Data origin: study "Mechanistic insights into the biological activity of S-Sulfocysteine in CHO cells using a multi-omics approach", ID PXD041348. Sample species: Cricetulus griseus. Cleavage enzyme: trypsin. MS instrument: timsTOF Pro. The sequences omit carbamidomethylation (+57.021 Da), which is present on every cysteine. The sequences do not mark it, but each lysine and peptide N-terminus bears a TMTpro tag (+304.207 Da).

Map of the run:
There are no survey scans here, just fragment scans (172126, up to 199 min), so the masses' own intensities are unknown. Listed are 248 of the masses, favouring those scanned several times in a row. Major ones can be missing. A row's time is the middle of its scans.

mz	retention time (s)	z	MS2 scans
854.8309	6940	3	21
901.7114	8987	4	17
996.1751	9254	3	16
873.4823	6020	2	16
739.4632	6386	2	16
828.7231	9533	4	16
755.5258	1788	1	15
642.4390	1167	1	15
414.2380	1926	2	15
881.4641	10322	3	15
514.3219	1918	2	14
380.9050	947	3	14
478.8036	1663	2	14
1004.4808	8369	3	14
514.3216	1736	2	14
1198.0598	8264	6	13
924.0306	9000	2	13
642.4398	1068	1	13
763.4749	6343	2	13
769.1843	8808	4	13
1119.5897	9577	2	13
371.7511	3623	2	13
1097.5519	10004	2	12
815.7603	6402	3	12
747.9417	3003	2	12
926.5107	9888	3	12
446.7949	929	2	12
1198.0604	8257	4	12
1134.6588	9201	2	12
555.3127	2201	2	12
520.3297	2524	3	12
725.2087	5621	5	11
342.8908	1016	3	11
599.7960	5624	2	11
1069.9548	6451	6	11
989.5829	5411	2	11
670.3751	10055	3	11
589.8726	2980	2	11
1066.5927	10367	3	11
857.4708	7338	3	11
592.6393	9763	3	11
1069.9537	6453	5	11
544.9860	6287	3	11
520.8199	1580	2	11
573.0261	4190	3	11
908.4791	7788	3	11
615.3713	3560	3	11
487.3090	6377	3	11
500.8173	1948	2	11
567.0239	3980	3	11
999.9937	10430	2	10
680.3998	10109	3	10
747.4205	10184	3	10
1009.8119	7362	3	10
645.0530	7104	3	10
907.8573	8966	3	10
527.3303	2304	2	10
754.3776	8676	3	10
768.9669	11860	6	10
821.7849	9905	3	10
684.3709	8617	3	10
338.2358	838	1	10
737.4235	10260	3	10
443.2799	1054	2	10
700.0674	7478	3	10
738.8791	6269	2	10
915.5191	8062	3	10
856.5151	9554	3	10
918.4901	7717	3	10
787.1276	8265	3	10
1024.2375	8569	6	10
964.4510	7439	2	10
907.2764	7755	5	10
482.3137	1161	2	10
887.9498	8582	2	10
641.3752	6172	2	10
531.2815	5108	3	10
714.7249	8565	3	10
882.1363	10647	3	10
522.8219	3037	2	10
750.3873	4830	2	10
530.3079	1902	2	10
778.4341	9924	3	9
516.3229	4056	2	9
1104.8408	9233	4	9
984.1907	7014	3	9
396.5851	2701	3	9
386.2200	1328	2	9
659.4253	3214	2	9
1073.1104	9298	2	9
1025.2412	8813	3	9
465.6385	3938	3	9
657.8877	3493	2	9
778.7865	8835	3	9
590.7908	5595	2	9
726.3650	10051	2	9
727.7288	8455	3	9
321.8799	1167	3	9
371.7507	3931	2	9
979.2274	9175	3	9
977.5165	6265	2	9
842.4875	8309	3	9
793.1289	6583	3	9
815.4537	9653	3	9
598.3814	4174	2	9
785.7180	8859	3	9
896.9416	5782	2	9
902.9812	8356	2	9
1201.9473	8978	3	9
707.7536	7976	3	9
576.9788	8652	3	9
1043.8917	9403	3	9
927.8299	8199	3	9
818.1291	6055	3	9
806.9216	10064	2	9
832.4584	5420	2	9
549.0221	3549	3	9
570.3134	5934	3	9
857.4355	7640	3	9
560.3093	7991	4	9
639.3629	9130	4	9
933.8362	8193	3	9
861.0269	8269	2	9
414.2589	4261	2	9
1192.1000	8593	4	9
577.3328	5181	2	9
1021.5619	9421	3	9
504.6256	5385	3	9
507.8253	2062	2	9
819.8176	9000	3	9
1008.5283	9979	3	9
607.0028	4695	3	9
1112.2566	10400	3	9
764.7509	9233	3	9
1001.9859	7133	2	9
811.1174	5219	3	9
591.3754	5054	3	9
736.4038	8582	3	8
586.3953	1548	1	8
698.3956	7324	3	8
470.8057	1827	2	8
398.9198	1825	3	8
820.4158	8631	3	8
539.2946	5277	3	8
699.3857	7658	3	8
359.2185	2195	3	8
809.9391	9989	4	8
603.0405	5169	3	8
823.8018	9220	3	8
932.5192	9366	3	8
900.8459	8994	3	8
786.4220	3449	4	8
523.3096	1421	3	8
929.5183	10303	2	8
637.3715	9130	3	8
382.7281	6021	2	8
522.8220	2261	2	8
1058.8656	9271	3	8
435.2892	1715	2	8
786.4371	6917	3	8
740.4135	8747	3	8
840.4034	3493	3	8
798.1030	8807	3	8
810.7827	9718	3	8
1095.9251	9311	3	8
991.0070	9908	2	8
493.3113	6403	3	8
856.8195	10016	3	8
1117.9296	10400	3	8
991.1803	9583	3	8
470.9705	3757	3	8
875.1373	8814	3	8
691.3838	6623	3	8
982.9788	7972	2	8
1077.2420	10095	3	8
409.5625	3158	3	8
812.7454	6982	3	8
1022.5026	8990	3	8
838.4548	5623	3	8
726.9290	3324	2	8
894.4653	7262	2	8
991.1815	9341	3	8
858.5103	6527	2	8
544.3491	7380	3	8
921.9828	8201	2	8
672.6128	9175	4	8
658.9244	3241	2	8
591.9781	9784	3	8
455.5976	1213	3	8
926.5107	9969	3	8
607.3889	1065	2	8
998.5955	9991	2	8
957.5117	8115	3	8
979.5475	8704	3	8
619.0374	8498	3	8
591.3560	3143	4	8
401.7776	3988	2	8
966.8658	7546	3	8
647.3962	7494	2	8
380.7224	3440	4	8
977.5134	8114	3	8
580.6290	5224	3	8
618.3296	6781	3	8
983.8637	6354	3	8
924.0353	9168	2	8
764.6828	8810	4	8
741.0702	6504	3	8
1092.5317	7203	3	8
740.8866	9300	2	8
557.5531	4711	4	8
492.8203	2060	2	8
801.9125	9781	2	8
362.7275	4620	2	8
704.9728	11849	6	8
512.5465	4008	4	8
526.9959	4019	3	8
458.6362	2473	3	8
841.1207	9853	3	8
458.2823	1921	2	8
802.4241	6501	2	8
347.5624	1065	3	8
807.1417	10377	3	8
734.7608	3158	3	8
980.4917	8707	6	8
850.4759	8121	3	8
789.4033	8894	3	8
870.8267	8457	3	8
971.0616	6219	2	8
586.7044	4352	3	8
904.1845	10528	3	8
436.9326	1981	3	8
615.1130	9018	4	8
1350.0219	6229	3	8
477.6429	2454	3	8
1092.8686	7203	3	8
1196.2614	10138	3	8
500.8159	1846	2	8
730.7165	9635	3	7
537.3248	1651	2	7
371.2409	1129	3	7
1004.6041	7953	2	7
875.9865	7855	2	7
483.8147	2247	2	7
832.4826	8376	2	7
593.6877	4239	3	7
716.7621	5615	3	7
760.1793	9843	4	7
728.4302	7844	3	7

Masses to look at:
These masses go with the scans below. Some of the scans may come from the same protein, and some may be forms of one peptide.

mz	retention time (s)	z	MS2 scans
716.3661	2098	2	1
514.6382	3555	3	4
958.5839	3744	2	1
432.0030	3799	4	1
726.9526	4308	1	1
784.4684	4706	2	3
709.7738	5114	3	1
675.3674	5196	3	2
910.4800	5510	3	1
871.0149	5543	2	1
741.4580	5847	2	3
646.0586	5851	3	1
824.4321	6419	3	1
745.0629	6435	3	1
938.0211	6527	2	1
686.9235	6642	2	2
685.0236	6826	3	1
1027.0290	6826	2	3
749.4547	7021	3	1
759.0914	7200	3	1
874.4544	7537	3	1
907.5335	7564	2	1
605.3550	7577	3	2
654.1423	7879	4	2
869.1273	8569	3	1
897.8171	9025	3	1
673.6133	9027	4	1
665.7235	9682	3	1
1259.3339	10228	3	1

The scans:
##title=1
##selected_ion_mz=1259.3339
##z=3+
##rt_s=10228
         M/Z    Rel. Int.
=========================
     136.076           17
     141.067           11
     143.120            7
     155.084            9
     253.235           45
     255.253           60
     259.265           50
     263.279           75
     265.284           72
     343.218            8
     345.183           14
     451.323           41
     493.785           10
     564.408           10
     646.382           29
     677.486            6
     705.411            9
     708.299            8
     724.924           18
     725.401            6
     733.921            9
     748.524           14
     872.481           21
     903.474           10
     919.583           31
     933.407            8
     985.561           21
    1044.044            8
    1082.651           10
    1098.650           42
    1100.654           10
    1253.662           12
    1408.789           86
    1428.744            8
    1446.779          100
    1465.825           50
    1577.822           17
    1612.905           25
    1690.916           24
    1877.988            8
Likeliest peptide: INNPELLGQYMIDAGTEFGPGTAYGNALIK
Reliability: 99%
Alternatives: none found
From: Endophilin-B1 (Sh3glb1, A0A9J7FA70)
Identified fragments: immonium Y (136.076) | y1 (451.323) | y2 (564.408) | b3 (646.382) | y3 (677.486) | y4 (748.524) | b5 (872.481) | y6 (919.583) | b6 (985.561) | y7 (1082.651) | b7 (1098.650) | prec-NH3+++ (1253.662) | y11 (1408.789) | b10 (1446.779) | y12 (1465.825) | b11 (1577.822) | y13 (1612.905) | b12 (1690.916)

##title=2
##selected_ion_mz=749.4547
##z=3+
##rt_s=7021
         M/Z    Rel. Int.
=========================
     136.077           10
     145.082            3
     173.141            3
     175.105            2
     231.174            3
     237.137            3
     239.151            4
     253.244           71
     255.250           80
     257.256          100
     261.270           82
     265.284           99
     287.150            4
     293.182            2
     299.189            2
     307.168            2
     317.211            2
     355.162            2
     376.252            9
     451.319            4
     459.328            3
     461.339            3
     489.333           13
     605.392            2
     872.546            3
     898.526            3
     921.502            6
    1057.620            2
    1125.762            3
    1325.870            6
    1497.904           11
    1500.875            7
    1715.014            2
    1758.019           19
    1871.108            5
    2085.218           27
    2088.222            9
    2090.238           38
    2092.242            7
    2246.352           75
Likeliest peptide: ALPYGDISELKK
Reliability: 90%
Alternatives: none found
From: Polypeptide N-acetylgalactosaminyltransferase (Galnt7, A0A8C2LPC3)
Identified fragments: immonium Y (136.077) | b1 (376.252) | y1 (451.319) | a2 (461.339) | b2 (489.333) | b11++ (898.526) | b6 (921.502) | y4 (1125.762) | y6 (1325.870) | y8 (1497.904) | y10 (1758.019) | y11 (1871.108) | prec (2246.352)

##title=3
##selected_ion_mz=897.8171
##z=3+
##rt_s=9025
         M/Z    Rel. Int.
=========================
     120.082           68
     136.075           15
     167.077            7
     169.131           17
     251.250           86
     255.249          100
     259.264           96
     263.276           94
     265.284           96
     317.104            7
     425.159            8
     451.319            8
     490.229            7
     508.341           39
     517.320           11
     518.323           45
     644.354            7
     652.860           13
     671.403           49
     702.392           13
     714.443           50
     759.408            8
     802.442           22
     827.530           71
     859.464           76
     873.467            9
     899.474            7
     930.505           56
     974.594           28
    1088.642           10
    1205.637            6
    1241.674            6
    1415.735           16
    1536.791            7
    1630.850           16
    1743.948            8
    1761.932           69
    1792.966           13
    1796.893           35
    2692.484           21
Likeliest peptide: NVPVLFNDTETNLAGMYGK
Reliability: 99%
Alternatives: none found
From: Golgin subfamily A member 5 (Golga5, G3I1H4)
Identified fragments: immonium F (120.082) | immonium Y (136.075) | y1 (451.319) | internal LFND (490.229) | y2 (508.341) | b2 (518.323) | y3 (671.403) | b4 (714.443) | y4 (802.442) | b5 (827.530) | y5 (859.464) | y6 (930.505) | b6 (974.594) | b7 (1088.642) | b10-H2O (1415.735) | b12-H2O (1630.850) | b13 (1761.932)

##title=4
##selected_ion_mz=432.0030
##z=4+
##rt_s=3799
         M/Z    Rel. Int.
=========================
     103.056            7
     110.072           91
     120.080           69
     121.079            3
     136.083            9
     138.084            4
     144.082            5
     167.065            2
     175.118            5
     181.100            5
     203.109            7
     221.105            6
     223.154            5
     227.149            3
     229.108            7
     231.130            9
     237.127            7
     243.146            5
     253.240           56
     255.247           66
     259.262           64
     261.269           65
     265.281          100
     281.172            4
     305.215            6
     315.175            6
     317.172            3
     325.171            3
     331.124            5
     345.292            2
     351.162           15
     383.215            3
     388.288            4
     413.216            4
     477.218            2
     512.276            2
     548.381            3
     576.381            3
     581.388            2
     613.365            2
Likeliest peptide: unknown

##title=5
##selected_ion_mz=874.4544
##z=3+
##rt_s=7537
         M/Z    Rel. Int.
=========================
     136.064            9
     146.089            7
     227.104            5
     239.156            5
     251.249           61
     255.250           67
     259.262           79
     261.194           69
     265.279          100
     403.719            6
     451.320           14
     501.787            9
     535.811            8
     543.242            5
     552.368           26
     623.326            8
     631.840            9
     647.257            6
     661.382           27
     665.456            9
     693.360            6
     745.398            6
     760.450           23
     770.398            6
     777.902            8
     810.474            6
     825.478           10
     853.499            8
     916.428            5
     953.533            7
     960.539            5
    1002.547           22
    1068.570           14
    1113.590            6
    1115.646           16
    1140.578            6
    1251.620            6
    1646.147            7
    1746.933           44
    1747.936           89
Likeliest peptide: INEVNQLM(+15.99)QYDQCLTK
Reliability: 99%
Alternatives: none found
From: Polypeptide N-acetylgalactosaminyltransferase (Galnt7, A0A8C2LPC3)
Identified fragments: y1 (451.320) | y2 (552.368) | b3 (661.382) | y3 (665.456) | b4 (760.450) | y4 (825.478) | y5 (953.533) | b6 (1002.547) | y6 (1068.570) | b7 (1115.646)

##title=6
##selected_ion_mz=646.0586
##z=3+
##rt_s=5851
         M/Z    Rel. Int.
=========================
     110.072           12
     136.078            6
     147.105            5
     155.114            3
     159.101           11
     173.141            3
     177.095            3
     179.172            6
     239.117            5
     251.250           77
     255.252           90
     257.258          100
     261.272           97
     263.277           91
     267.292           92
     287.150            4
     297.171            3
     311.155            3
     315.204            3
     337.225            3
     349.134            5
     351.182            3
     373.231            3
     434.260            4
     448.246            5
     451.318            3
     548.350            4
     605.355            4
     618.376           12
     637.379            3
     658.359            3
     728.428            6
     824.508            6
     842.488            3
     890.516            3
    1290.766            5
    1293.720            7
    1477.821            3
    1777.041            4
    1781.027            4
Likeliest peptide: EKLDDYIK
Reliability: 90%
Alternatives: none found
From: Polypeptide N-acetylgalactosaminyltransferase (Galnt7, A0A8C2LPC3)
Identified fragments: immonium Y (136.078) | b1 (434.260) | y1 (451.318) | b5++ (605.355) | y4 (842.488)

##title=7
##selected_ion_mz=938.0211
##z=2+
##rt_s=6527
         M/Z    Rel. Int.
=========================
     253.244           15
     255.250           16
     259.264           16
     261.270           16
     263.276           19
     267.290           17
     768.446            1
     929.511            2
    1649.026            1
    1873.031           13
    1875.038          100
Likeliest peptide: QTMLESLSTEK
Reliability: 60%
Alternatives: none found
From: Golgin subfamily A member 5 (Golga5, G3I1H4), if the peptide is right
Identified fragments: y4 (768.446) | prec-NH3++ (929.511) | prec (1875.038)

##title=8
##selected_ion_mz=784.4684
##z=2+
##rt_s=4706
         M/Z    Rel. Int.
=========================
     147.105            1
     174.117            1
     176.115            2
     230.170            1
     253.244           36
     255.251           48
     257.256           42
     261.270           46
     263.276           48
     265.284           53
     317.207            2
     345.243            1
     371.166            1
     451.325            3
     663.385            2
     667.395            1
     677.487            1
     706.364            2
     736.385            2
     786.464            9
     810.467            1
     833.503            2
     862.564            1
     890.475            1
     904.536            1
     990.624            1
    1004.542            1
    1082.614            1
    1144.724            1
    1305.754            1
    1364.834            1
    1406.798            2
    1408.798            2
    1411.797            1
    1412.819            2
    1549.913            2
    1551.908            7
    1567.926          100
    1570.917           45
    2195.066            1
Likeliest peptide: DSAQGQLLK
Reliability: 90%
Alternatives: none found
From: Glycerol-3-phosphate dehydrogenase [NAD(+)] (I79_015584, G3HX67)
Identified fragments: y1 (451.325) | y3 (677.487) | b4 (706.364) | y5 (862.564) | y6 (990.624) | b7 (1004.542) | prec (1567.926)

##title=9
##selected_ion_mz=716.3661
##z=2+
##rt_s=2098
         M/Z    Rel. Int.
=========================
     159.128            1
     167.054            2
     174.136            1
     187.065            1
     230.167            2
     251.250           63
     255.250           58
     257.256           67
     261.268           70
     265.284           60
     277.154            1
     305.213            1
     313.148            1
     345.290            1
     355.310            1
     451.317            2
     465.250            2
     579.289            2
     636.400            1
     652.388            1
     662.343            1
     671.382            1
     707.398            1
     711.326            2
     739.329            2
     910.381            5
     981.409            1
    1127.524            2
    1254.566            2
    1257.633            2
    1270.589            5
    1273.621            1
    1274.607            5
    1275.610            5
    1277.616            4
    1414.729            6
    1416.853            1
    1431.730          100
Likeliest peptide: CNCGNAK
Reliability: 90%
Alternatives: none found
From: NF-X1-type zinc finger protein NFXL1 isoform X1 (Nfxl1, A0A9J7F3X6)
Identified fragments: cleaved tag (305.213) | y1 (451.317) | b1 (465.250) | b2 (579.289) | y3 (636.400) | a3 (711.326) | b3 (739.329) | b5 (910.381) | b6 (981.409) | prec (1431.730)

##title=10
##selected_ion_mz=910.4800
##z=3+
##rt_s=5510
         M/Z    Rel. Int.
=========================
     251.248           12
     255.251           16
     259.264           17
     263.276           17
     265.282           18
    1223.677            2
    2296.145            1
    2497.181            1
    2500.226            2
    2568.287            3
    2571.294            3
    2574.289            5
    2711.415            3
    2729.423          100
Likeliest peptide: EQNDKPYCQSCFLK
Reliability: 60%
Alternatives: none found
From: Paxillin (Pxn, A0A9J7FWV4), if the peptide is right
Identified fragments: b5 (1223.677) | y13 (2296.145) | prec (2729.423)

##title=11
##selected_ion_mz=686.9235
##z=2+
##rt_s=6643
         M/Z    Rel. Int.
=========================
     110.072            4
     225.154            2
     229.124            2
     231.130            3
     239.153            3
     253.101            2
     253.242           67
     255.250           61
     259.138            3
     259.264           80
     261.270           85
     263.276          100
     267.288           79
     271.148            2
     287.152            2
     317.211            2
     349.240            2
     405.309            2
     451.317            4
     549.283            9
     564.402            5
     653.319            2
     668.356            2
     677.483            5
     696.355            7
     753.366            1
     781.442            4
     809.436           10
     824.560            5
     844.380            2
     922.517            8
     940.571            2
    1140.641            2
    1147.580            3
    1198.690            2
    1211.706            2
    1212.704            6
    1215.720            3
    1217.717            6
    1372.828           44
Likeliest peptide: unknown

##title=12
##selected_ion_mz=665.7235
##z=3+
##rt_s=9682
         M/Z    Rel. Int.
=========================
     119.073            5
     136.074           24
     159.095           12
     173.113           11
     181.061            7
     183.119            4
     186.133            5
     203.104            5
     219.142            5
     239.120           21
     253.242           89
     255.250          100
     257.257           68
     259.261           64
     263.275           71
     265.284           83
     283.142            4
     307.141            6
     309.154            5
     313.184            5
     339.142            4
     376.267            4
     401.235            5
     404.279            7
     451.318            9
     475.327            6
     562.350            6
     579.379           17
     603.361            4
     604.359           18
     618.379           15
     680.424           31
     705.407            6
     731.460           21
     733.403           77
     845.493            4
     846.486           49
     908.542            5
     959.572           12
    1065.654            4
Likeliest peptide: VAEELIQDITQK
Reliability: 99%
Alternatives: none found
From: Ezrin (A0A8C2MVS7)
Identified fragments: b1 (404.279) | y1 (451.318) | y2-NH3 (562.350) | y2 (579.379) | b3 (604.359) | y3 (680.424) | a4 (705.407) | b4 (733.403) | b5 (846.486) | y5 (908.542) | b6 (959.572)

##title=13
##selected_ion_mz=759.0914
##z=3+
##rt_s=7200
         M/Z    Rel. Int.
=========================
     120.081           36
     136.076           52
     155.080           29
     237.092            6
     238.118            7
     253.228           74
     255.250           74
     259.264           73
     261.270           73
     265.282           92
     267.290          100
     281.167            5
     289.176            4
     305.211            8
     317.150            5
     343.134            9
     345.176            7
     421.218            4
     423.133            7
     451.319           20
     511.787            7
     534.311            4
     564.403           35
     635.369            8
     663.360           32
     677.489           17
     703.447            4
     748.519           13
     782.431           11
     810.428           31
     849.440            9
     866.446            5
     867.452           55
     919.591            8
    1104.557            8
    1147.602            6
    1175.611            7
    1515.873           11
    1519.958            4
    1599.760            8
Against scan 1, this peptide measures about 1500.73 Da lighter. Recurring here: scan 1's y1, y2, y3, y4 and y6.
Likeliest peptide: AGTEFGPGTAYGNALIK
Reliability: 99%
Alternatives: none found
From: Endophilin-B1 (Sh3glb1, A0A9J7FA70)
Identified fragments: immonium F (120.081) | immonium Y (136.076) | cleaved tag (305.211) | y1 (451.319) | b3 (534.311) | y2 (564.403) | a4 (635.369) | b4 (663.360) | y3 (677.489) | y4 (748.519) | a5 (782.431) | b5 (810.428) | b6-H2O (849.440) | b6 (867.452) | y6 (919.591) | b9-H2O (1104.557) | b10-H2O (1175.611)

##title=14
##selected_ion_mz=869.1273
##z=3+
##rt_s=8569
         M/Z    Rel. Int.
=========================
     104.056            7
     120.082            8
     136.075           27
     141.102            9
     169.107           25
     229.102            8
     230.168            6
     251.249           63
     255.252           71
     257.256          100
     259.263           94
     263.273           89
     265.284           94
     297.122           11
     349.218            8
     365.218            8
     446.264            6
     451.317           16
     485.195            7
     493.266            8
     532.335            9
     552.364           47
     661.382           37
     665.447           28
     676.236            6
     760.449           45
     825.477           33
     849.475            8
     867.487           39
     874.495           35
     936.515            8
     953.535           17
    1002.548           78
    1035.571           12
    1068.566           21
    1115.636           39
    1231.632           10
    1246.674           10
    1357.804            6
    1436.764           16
Against scan 5, the neutral mass is about 15.98 Da lighter. The peaks in common include scan 5's b6, b7, y1, y2, y3, y4, y5 and y6.
Likeliest peptide: INEVNQLMQYDQCLTK
Reliability: 99%
Alternatives: none found
From: Polypeptide N-acetylgalactosaminyltransferase (Galnt7, A0A8C2LPC3)
Identified fragments: immonium Y (136.075) | y1 (451.317) | b2 (532.335) | y2 (552.364) | b3 (661.382) | y3 (665.447) | b4 (760.449) | y4 (825.477) | b5 (874.495) | y5-NH3 (936.515) | y5 (953.535) | b6 (1002.548) | y6 (1068.566) | b7 (1115.636) | y7 (1231.632) | b8 (1246.674)

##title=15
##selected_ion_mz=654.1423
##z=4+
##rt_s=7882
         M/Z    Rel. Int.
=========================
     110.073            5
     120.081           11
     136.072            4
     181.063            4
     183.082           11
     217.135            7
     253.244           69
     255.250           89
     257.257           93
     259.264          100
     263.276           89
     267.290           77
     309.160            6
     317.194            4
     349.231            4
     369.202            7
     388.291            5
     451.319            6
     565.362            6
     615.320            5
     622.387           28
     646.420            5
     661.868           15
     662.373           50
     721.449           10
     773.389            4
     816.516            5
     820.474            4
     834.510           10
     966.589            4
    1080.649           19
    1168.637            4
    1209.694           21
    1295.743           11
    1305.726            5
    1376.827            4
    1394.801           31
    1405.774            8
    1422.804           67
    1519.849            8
Likeliest peptide: VKEDENVPFLLVGNK
Reliability: 99%
Alternatives: none found
From: small monomeric GTPase (H671_3g11115, A0A061I9V4)
Identified fragments: immonium F (120.081) | y1 (451.319) | y2 (565.362) | y3 (622.387) | b6++ (662.373) | y4 (721.449) | b4 (1080.649) | b5 (1209.694) | b6-H2O (1305.726) | a7 (1394.801) | b7-NH3 (1405.774) | b7 (1422.804) | b8 (1519.849)

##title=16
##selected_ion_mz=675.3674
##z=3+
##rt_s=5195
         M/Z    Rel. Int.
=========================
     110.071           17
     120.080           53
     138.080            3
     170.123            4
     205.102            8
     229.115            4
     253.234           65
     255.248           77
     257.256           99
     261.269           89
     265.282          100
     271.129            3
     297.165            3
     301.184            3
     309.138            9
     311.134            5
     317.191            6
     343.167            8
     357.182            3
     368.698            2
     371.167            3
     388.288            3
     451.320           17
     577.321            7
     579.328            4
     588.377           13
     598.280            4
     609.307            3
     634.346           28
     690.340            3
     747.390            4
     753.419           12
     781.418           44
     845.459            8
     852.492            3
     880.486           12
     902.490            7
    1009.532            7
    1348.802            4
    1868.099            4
Likeliest peptide: TNGGFVELGPCHK
Reliability: 99%
Alternatives: none found
From: Polypeptide N-acetylgalactosaminyltransferase (Galnt7, A0A8C2LPC3)
Identified fragments: immonium H (110.071) | immonium F (120.080) | y1 (451.320) | b3 (577.321) | y2 (588.377) | b4 (634.346) | a5 (753.419) | b5 (781.418) | y4 (845.459) | a6 (852.492) | b6 (880.486) | y5 (902.490) | b7 (1009.532)

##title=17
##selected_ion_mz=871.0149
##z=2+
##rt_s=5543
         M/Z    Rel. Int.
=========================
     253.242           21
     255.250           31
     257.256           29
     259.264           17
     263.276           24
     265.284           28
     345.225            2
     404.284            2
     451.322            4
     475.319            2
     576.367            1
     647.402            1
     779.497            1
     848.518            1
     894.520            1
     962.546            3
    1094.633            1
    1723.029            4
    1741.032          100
Likeliest peptide: VATASLDQTVK
Reliability: 90%
Alternatives: none found
From: WD repeat-containing protein 18 (I79_009208, G3HF54)
Identified fragments: b1 (404.284) | y1 (451.322) | b2 (475.319) | b3 (576.367) | b4 (647.402) | y4 (779.497) | y5 (894.520) | b7 (962.546) | y7 (1094.633) | prec (1741.032)

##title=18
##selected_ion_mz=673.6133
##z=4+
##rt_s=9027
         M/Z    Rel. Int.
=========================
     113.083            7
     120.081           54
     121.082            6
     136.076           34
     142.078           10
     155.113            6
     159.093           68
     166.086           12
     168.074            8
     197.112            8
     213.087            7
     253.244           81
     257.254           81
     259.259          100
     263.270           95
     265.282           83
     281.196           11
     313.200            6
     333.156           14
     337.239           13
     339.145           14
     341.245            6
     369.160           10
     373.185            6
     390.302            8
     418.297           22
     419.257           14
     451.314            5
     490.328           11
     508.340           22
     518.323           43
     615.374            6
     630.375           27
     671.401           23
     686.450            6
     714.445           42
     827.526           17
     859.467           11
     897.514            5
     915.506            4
Same neutral mass as scan 3, at another charge and at about the same time. Shared peaks include that scan's b2, b4, b5, y1, y2, y3 and y5.
Likeliest peptide: NVPVLFNDTETNLAGMYGK
Reliability: 99%
Alternatives: none found
From: Golgin subfamily A member 5 (Golga5, G3I1H4)
Identified fragments: immonium F (120.081) | immonium Y (136.076) | b1 (419.257) | y1 (451.314) | a2 (490.328) | y2 (508.340) | b2 (518.323) | b3 (615.374) | y3 (671.401) | a4 (686.450) | b4 (714.445) | b5 (827.526) | y5 (859.467)

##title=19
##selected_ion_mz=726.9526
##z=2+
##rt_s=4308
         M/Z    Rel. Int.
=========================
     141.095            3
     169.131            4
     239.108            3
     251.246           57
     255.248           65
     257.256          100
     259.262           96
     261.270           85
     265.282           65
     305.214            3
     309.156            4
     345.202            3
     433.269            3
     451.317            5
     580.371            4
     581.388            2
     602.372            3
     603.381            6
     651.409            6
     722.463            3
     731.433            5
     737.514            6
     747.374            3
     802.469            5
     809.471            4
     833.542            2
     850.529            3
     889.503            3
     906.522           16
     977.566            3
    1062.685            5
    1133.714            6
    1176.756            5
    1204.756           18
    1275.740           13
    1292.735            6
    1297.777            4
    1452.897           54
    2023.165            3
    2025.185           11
Likeliest peptide: QAVQASIK
Reliability: 90%
Alternatives: none found
From: Polypeptide N-acetylgalactosaminyltransferase (Galnt7, A0A8C2LPC3)
Identified fragments: cleaved tag (305.214) | b1 (433.269) | y1 (451.317) | b3 (603.381) | y4 (722.463) | b4 (731.433) | b5 (802.469) | y5 (850.529) | b6 (889.503) | prec (1452.897)

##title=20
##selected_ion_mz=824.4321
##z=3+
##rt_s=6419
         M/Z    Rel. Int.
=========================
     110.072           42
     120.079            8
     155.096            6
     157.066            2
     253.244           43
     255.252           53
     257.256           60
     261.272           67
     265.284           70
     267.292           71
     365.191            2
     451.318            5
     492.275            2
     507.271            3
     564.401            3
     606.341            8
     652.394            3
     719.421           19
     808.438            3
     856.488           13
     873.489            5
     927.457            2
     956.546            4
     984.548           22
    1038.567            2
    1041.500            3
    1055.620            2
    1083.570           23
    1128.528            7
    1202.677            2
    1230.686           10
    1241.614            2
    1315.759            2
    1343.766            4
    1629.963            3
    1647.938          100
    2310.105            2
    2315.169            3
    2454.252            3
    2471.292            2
Likeliest peptide: SDVLHQVFISNCDSNK
Reliability: 99%
Alternatives: none found
From: Polypeptide N-acetylgalactosaminyltransferase (Galnt7, A0A8C2LPC3)
Identified fragments: immonium H (110.072) | immonium F (120.079) | internal HQV (365.191) | y1 (451.318) | b2 (507.271) | b3 (606.341) | y3 (652.394) | b4 (719.421) | b5 (856.488) | y5 (927.457) | a6 (956.546) | b6 (984.548) | y6 (1041.500) | y7 (1128.528) | b8 (1230.686) | y8 (1241.614) | b9 (1343.766) | prec (2471.292)

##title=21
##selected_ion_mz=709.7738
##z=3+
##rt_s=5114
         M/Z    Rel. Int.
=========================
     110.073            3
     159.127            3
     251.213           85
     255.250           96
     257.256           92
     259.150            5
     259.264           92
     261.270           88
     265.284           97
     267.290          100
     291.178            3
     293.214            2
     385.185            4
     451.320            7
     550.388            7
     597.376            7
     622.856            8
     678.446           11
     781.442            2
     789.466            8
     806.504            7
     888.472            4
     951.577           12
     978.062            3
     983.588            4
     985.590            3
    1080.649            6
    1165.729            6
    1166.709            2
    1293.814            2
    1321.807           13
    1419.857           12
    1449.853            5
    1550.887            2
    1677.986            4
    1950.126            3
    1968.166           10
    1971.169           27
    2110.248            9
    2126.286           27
Likeliest peptide: KVDELQQQVK
Reliability: 90%
Alternatives: none found
From: Golgin subfamily A member 5 (Golga5, G3I1H4)
Identified fragments: y1 (451.320) | y2 (550.388) | b5++ (597.376) | y3 (678.446) | b8++ (789.466) | y4 (806.504) | b4 (1080.649) | b6 (1321.807) | b7 (1449.853)

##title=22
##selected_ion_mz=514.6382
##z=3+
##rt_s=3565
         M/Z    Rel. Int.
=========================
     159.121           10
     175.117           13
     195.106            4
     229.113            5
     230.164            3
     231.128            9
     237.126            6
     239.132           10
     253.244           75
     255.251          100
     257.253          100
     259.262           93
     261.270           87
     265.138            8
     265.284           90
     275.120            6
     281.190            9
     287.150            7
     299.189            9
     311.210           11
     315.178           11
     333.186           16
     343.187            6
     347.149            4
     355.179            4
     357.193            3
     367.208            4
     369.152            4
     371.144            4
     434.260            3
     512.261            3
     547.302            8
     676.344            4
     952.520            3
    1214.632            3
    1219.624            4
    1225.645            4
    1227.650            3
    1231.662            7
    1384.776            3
Likeliest peptide: EKEQMLR
Reliability: 90%
Alternatives: none found
From: Ezrin (A0A8C2MVS7)
Identified fragments: y1 (175.117) | b1 (434.260) | y4 (547.302) | y5 (676.344)

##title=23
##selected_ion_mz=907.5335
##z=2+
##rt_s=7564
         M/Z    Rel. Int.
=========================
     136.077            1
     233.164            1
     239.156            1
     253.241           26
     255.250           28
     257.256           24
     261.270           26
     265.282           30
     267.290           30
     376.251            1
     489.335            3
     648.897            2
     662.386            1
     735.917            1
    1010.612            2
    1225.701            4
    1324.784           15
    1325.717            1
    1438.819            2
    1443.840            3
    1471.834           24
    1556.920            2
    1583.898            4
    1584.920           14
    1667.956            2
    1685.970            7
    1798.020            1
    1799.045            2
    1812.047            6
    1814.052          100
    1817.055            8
Compared with scan 2, this peptide measures about 432.29 Da lighter. The peaks in common include that scan's b1 and b2. Shifted by that mass: scan 2's y10 to 1325.717 (y9 here), y11 to 1438.819 (y10 here).
Likeliest peptide: ALPYGDISELK
Reliability: 60%
Alternatives: none found
From: Polypeptide N-acetylgalactosaminyltransferase (Galnt7, A0A8C2LPC3), if the peptide is right
Identified fragments: immonium Y (136.077) | b1 (376.251) | b2 (489.335) | y9 (1325.717) | y10 (1438.819) | prec (1814.052)

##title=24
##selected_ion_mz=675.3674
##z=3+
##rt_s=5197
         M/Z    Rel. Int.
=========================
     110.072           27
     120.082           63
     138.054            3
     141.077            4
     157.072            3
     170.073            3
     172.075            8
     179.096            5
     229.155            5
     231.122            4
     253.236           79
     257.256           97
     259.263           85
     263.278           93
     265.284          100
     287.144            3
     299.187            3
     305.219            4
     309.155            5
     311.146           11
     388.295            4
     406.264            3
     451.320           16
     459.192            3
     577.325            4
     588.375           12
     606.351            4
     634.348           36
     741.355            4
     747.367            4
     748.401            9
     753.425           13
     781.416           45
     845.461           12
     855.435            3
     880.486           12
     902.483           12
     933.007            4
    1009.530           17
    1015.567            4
Same precursor as scan 16 and at about the same time. The peaks in common include that scan's b4, b5, b6, b7, y1, y2, y4 and y5.
Likeliest peptide: TNGGFVELGPCHK
Reliability: 99%
Alternatives: none found
From: Polypeptide N-acetylgalactosaminyltransferase (Galnt7, A0A8C2LPC3)
Identified fragments: immonium H (110.072) | immonium F (120.082) | b1 (406.264) | y1 (451.320) | b3 (577.325) | y2 (588.375) | a4 (606.351) | b4 (634.348) | a5 (753.425) | b5 (781.416) | y4 (845.461) | b6 (880.486) | y5 (902.483) | b7 (1009.530) | y6 (1015.567)

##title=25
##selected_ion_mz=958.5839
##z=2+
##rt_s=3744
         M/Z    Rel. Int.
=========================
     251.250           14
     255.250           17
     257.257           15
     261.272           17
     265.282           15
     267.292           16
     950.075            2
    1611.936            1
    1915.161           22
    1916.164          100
Likeliest peptide: QQLETEKK
Reliability: 60%
Alternatives: none found
From: Ezrin (A0A8C2MVS7), if the peptide is right
Identified fragments: prec-NH3++ (950.075) | prec (1916.164)

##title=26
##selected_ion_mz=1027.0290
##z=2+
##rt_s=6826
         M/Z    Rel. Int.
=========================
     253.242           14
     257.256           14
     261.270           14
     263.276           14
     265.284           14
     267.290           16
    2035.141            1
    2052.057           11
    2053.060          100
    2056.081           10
Likeliest peptide: GLETAYCIDSMGK
Reliability: 60%
Alternatives: none found
From: Polypeptide N-acetylgalactosaminyltransferase (Galnt7, A0A8C2LPC3), if the peptide is right
Identified fragments: prec (2053.060)

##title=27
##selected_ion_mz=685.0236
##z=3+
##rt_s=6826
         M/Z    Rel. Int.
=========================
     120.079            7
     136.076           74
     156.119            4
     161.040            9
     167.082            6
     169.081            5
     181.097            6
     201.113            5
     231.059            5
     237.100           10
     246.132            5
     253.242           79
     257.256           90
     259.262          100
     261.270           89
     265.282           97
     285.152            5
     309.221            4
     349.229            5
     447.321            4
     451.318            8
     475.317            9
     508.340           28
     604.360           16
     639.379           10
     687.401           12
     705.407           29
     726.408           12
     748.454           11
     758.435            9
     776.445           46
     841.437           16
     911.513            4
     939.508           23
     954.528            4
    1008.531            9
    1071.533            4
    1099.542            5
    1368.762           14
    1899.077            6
Likeliest peptide: GLETAYCIDSMGK
Reliability: 99%
Alternatives: none found
From: Polypeptide N-acetylgalactosaminyltransferase (Galnt7, A0A8C2LPC3)
Identified fragments: immonium Y (136.076) | a2 (447.321) | y1 (451.318) | b2 (475.317) | y2 (508.340) | b3 (604.360) | y3 (639.379) | b4-H2O (687.401) | b4 (705.407) | y4 (726.408) | a5 (748.454) | b5-H2O (758.435) | b5 (776.445) | y5 (841.437) | a6 (911.513) | b6 (939.508) | y6 (954.528) | b7 (1099.542)

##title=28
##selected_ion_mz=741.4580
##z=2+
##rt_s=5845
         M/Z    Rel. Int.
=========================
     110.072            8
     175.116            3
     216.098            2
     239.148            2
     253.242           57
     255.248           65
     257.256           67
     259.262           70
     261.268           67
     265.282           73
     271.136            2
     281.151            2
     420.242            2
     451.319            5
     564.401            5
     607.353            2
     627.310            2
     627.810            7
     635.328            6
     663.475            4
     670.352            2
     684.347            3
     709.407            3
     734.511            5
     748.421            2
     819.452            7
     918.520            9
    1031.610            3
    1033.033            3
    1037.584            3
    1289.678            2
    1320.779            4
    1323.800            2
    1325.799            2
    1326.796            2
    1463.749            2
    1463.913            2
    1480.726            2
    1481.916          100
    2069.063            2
Likeliest peptide: DSQLAVLK
Reliability: 90%
Alternatives: none found
From: Golgin subfamily A member 5 (Golga5, G3I1H4)
Identified fragments: b1 (420.242) | y1 (451.319) | y2 (564.401) | b3 (635.328) | y3 (663.475) | y4 (734.511) | b4 (748.421) | b5 (819.452) | b6 (918.520) | b7 (1031.610) | prec (1481.916)

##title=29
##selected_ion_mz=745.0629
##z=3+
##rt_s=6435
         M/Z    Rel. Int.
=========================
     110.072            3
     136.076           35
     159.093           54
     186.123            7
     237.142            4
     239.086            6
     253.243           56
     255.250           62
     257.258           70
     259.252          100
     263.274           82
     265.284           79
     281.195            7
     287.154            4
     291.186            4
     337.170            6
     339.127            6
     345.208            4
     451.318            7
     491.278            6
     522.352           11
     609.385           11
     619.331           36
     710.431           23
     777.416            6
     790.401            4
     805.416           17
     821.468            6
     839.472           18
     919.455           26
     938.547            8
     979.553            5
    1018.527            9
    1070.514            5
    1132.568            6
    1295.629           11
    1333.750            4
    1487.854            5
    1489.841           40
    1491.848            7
Likeliest peptide: ADQWNVNYVETSAK
Reliability: 99%
Alternatives: none found
From: small monomeric GTPase (H671_3g11115, A0A061I9V4)
Identified fragments: immonium Y (136.076) | immonium W (159.093) | y1 (451.318) | b2 (491.278) | y2 (522.352) | y3 (609.385) | b3 (619.331) | y4 (710.431) | a4 (777.416) | b4 (805.416) | y5-H2O (821.468) | y5 (839.472) | b5 (919.455) | y6 (938.547) | b6 (1018.527) | b7 (1132.568) | b8 (1295.629)

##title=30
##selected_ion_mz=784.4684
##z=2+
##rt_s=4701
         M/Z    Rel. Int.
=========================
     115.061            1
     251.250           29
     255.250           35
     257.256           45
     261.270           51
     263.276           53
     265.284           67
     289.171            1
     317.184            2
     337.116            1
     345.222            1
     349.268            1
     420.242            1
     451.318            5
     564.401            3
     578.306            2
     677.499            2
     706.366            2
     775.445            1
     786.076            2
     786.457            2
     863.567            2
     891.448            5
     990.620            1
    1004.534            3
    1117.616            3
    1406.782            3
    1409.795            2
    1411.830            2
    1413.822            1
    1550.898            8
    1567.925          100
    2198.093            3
The same precursor as scan 8 and at about the same time. Recurring here: that scan's b4, b7, y1, y3 and y6.
Likeliest peptide: DSAQGQLLK
Reliability: 90%
Alternatives: none found
From: Glycerol-3-phosphate dehydrogenase [NAD(+)] (I79_015584, G3HX67)
Identified fragments: b1 (420.242) | y1 (451.318) | y2 (564.401) | b3 (578.306) | y3 (677.499) | b4 (706.366) | b6 (891.448) | y6 (990.620) | b7 (1004.534) | b8 (1117.616) | prec (1567.925)

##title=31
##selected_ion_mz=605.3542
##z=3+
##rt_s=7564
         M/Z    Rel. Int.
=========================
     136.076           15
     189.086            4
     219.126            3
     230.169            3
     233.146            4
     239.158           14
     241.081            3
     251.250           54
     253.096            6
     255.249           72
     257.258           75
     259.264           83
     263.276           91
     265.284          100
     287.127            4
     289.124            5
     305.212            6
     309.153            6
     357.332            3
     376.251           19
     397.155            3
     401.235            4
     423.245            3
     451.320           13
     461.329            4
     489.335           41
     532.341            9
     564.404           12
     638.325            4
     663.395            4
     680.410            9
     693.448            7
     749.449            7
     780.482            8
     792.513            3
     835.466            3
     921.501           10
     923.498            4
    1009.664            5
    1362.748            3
Relative to scan 2, this peptide measures about 432.30 Da lighter. Recurring here: scan 2's b1, b2, b6 and y1. Moved by the same mass: scan 2's y4 to 693.448 (y3 here).
Likeliest peptide: ALPYGDISELK
Reliability: 99%
Alternatives: none found
From: Polypeptide N-acetylgalactosaminyltransferase (Galnt7, A0A8C2LPC3)
Identified fragments: immonium Y (136.076) | cleaved tag (305.212) | b1 (376.251) | y1 (451.320) | b2 (489.335) | y2 (564.404) | y3 (693.448) | b4 (749.449) | y4 (780.482) | b6 (921.501)

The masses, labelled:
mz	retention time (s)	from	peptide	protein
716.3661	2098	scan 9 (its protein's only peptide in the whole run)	CNCGNAK	Nfxl1 (rests on one peptide)
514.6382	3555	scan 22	EKEQMLR	Ezrin (A0A8C2MVS7)
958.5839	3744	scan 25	QQLETEKK (uncertain)	Ezrin (A0A8C2MVS7), if the peptide is right
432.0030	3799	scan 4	unknown	-
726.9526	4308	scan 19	QAVQASIK	Galnt7
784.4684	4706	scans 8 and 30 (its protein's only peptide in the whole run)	DSAQGQLLK	Glycerol-3-phosphate dehydrogenase [NAD(+)] (G3HX67) (rests on one peptide)
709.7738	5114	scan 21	KVDELQQQVK	Golga5
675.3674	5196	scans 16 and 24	TNGGFVELGPCHK	Galnt7
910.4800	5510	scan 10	EQNDKPYCQSCFLK (uncertain)	Pxn, if the peptide is right
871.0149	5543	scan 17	VATASLDQTVK	WD repeat-containing protein 18 (G3HF54)
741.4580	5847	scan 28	DSQLAVLK	Golga5
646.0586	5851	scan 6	EKLDDYIK	Galnt7
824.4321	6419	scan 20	SDVLHQVFISNCDSNK	Galnt7
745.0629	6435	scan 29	ADQWNVNYVETSAK	small monomeric GTPase (A0A061I9V4)
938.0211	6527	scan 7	QTMLESLSTEK (uncertain)	Golga5, if the peptide is right
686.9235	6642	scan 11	unknown	-
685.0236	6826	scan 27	GLETAYCIDSMGK	Galnt7
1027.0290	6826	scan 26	GLETAYCIDSMGK (uncertain)	Galnt7, if the peptide is right
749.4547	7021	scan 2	ALPYGDISELKK	Galnt7
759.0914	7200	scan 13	AGTEFGPGTAYGNALIK	Sh3glb1
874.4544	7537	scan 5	INEVNQLM(+15.99)QYDQCLTK	Galnt7
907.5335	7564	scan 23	ALPYGDISELK (uncertain)	Galnt7, if the peptide is right
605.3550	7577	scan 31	ALPYGDISELK	Galnt7
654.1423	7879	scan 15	VKEDENVPFLLVGNK	small monomeric GTPase (A0A061I9V4)
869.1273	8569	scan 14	INEVNQLMQYDQCLTK	Galnt7
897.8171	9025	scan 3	NVPVLFNDTETNLAGMYGK	Golga5
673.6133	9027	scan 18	NVPVLFNDTETNLAGMYGK	Golga5
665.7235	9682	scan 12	VAEELIQDITQK	Ezrin (A0A8C2MVS7)
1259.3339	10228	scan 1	INNPELLGQYMIDAGTEFGPGTAYGNALIK	Sh3glb1

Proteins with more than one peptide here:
- Scans 1 and 13: 2 peptides of Endophilin-B1 (Sh3glb1, A0A9J7FA70). These scans cover residues 91-120 of its 365 residues.
- Scans 2, 5, 6, 14, 16, 19, 20, 24, 27 and 31: 8 peptides of Polypeptide N-acetylgalactosaminyltransferase (Galnt7, A0A8C2LPC3). These scans cover residues 164-171, 256-263, 489-500, 539-564, 573-588 and 629-644 of its 657 residues. Scans 23 and 26 may belong here too.
- Scans 3, 18, 21 and 28: 3 peptides of Golgin subfamily A member 5 (Golga5, G3I1H4). These scans cover residues 300-307, 408-417 and 656-674 of its 733 residues. Scan 7 may belong here too.
- Scans 12 and 22: 2 peptides of Ezrin (A0A8C2MVS7). These scans cover residues 94-105 and 341-347 of its 591 residues. Scan 25 may belong here too.
- Scans 15 and 29: 2 peptides of small monomeric GTPase (H671_3g11115, A0A061I9V4). These scans cover residues 127-141 and 159-172 of its 261 residues.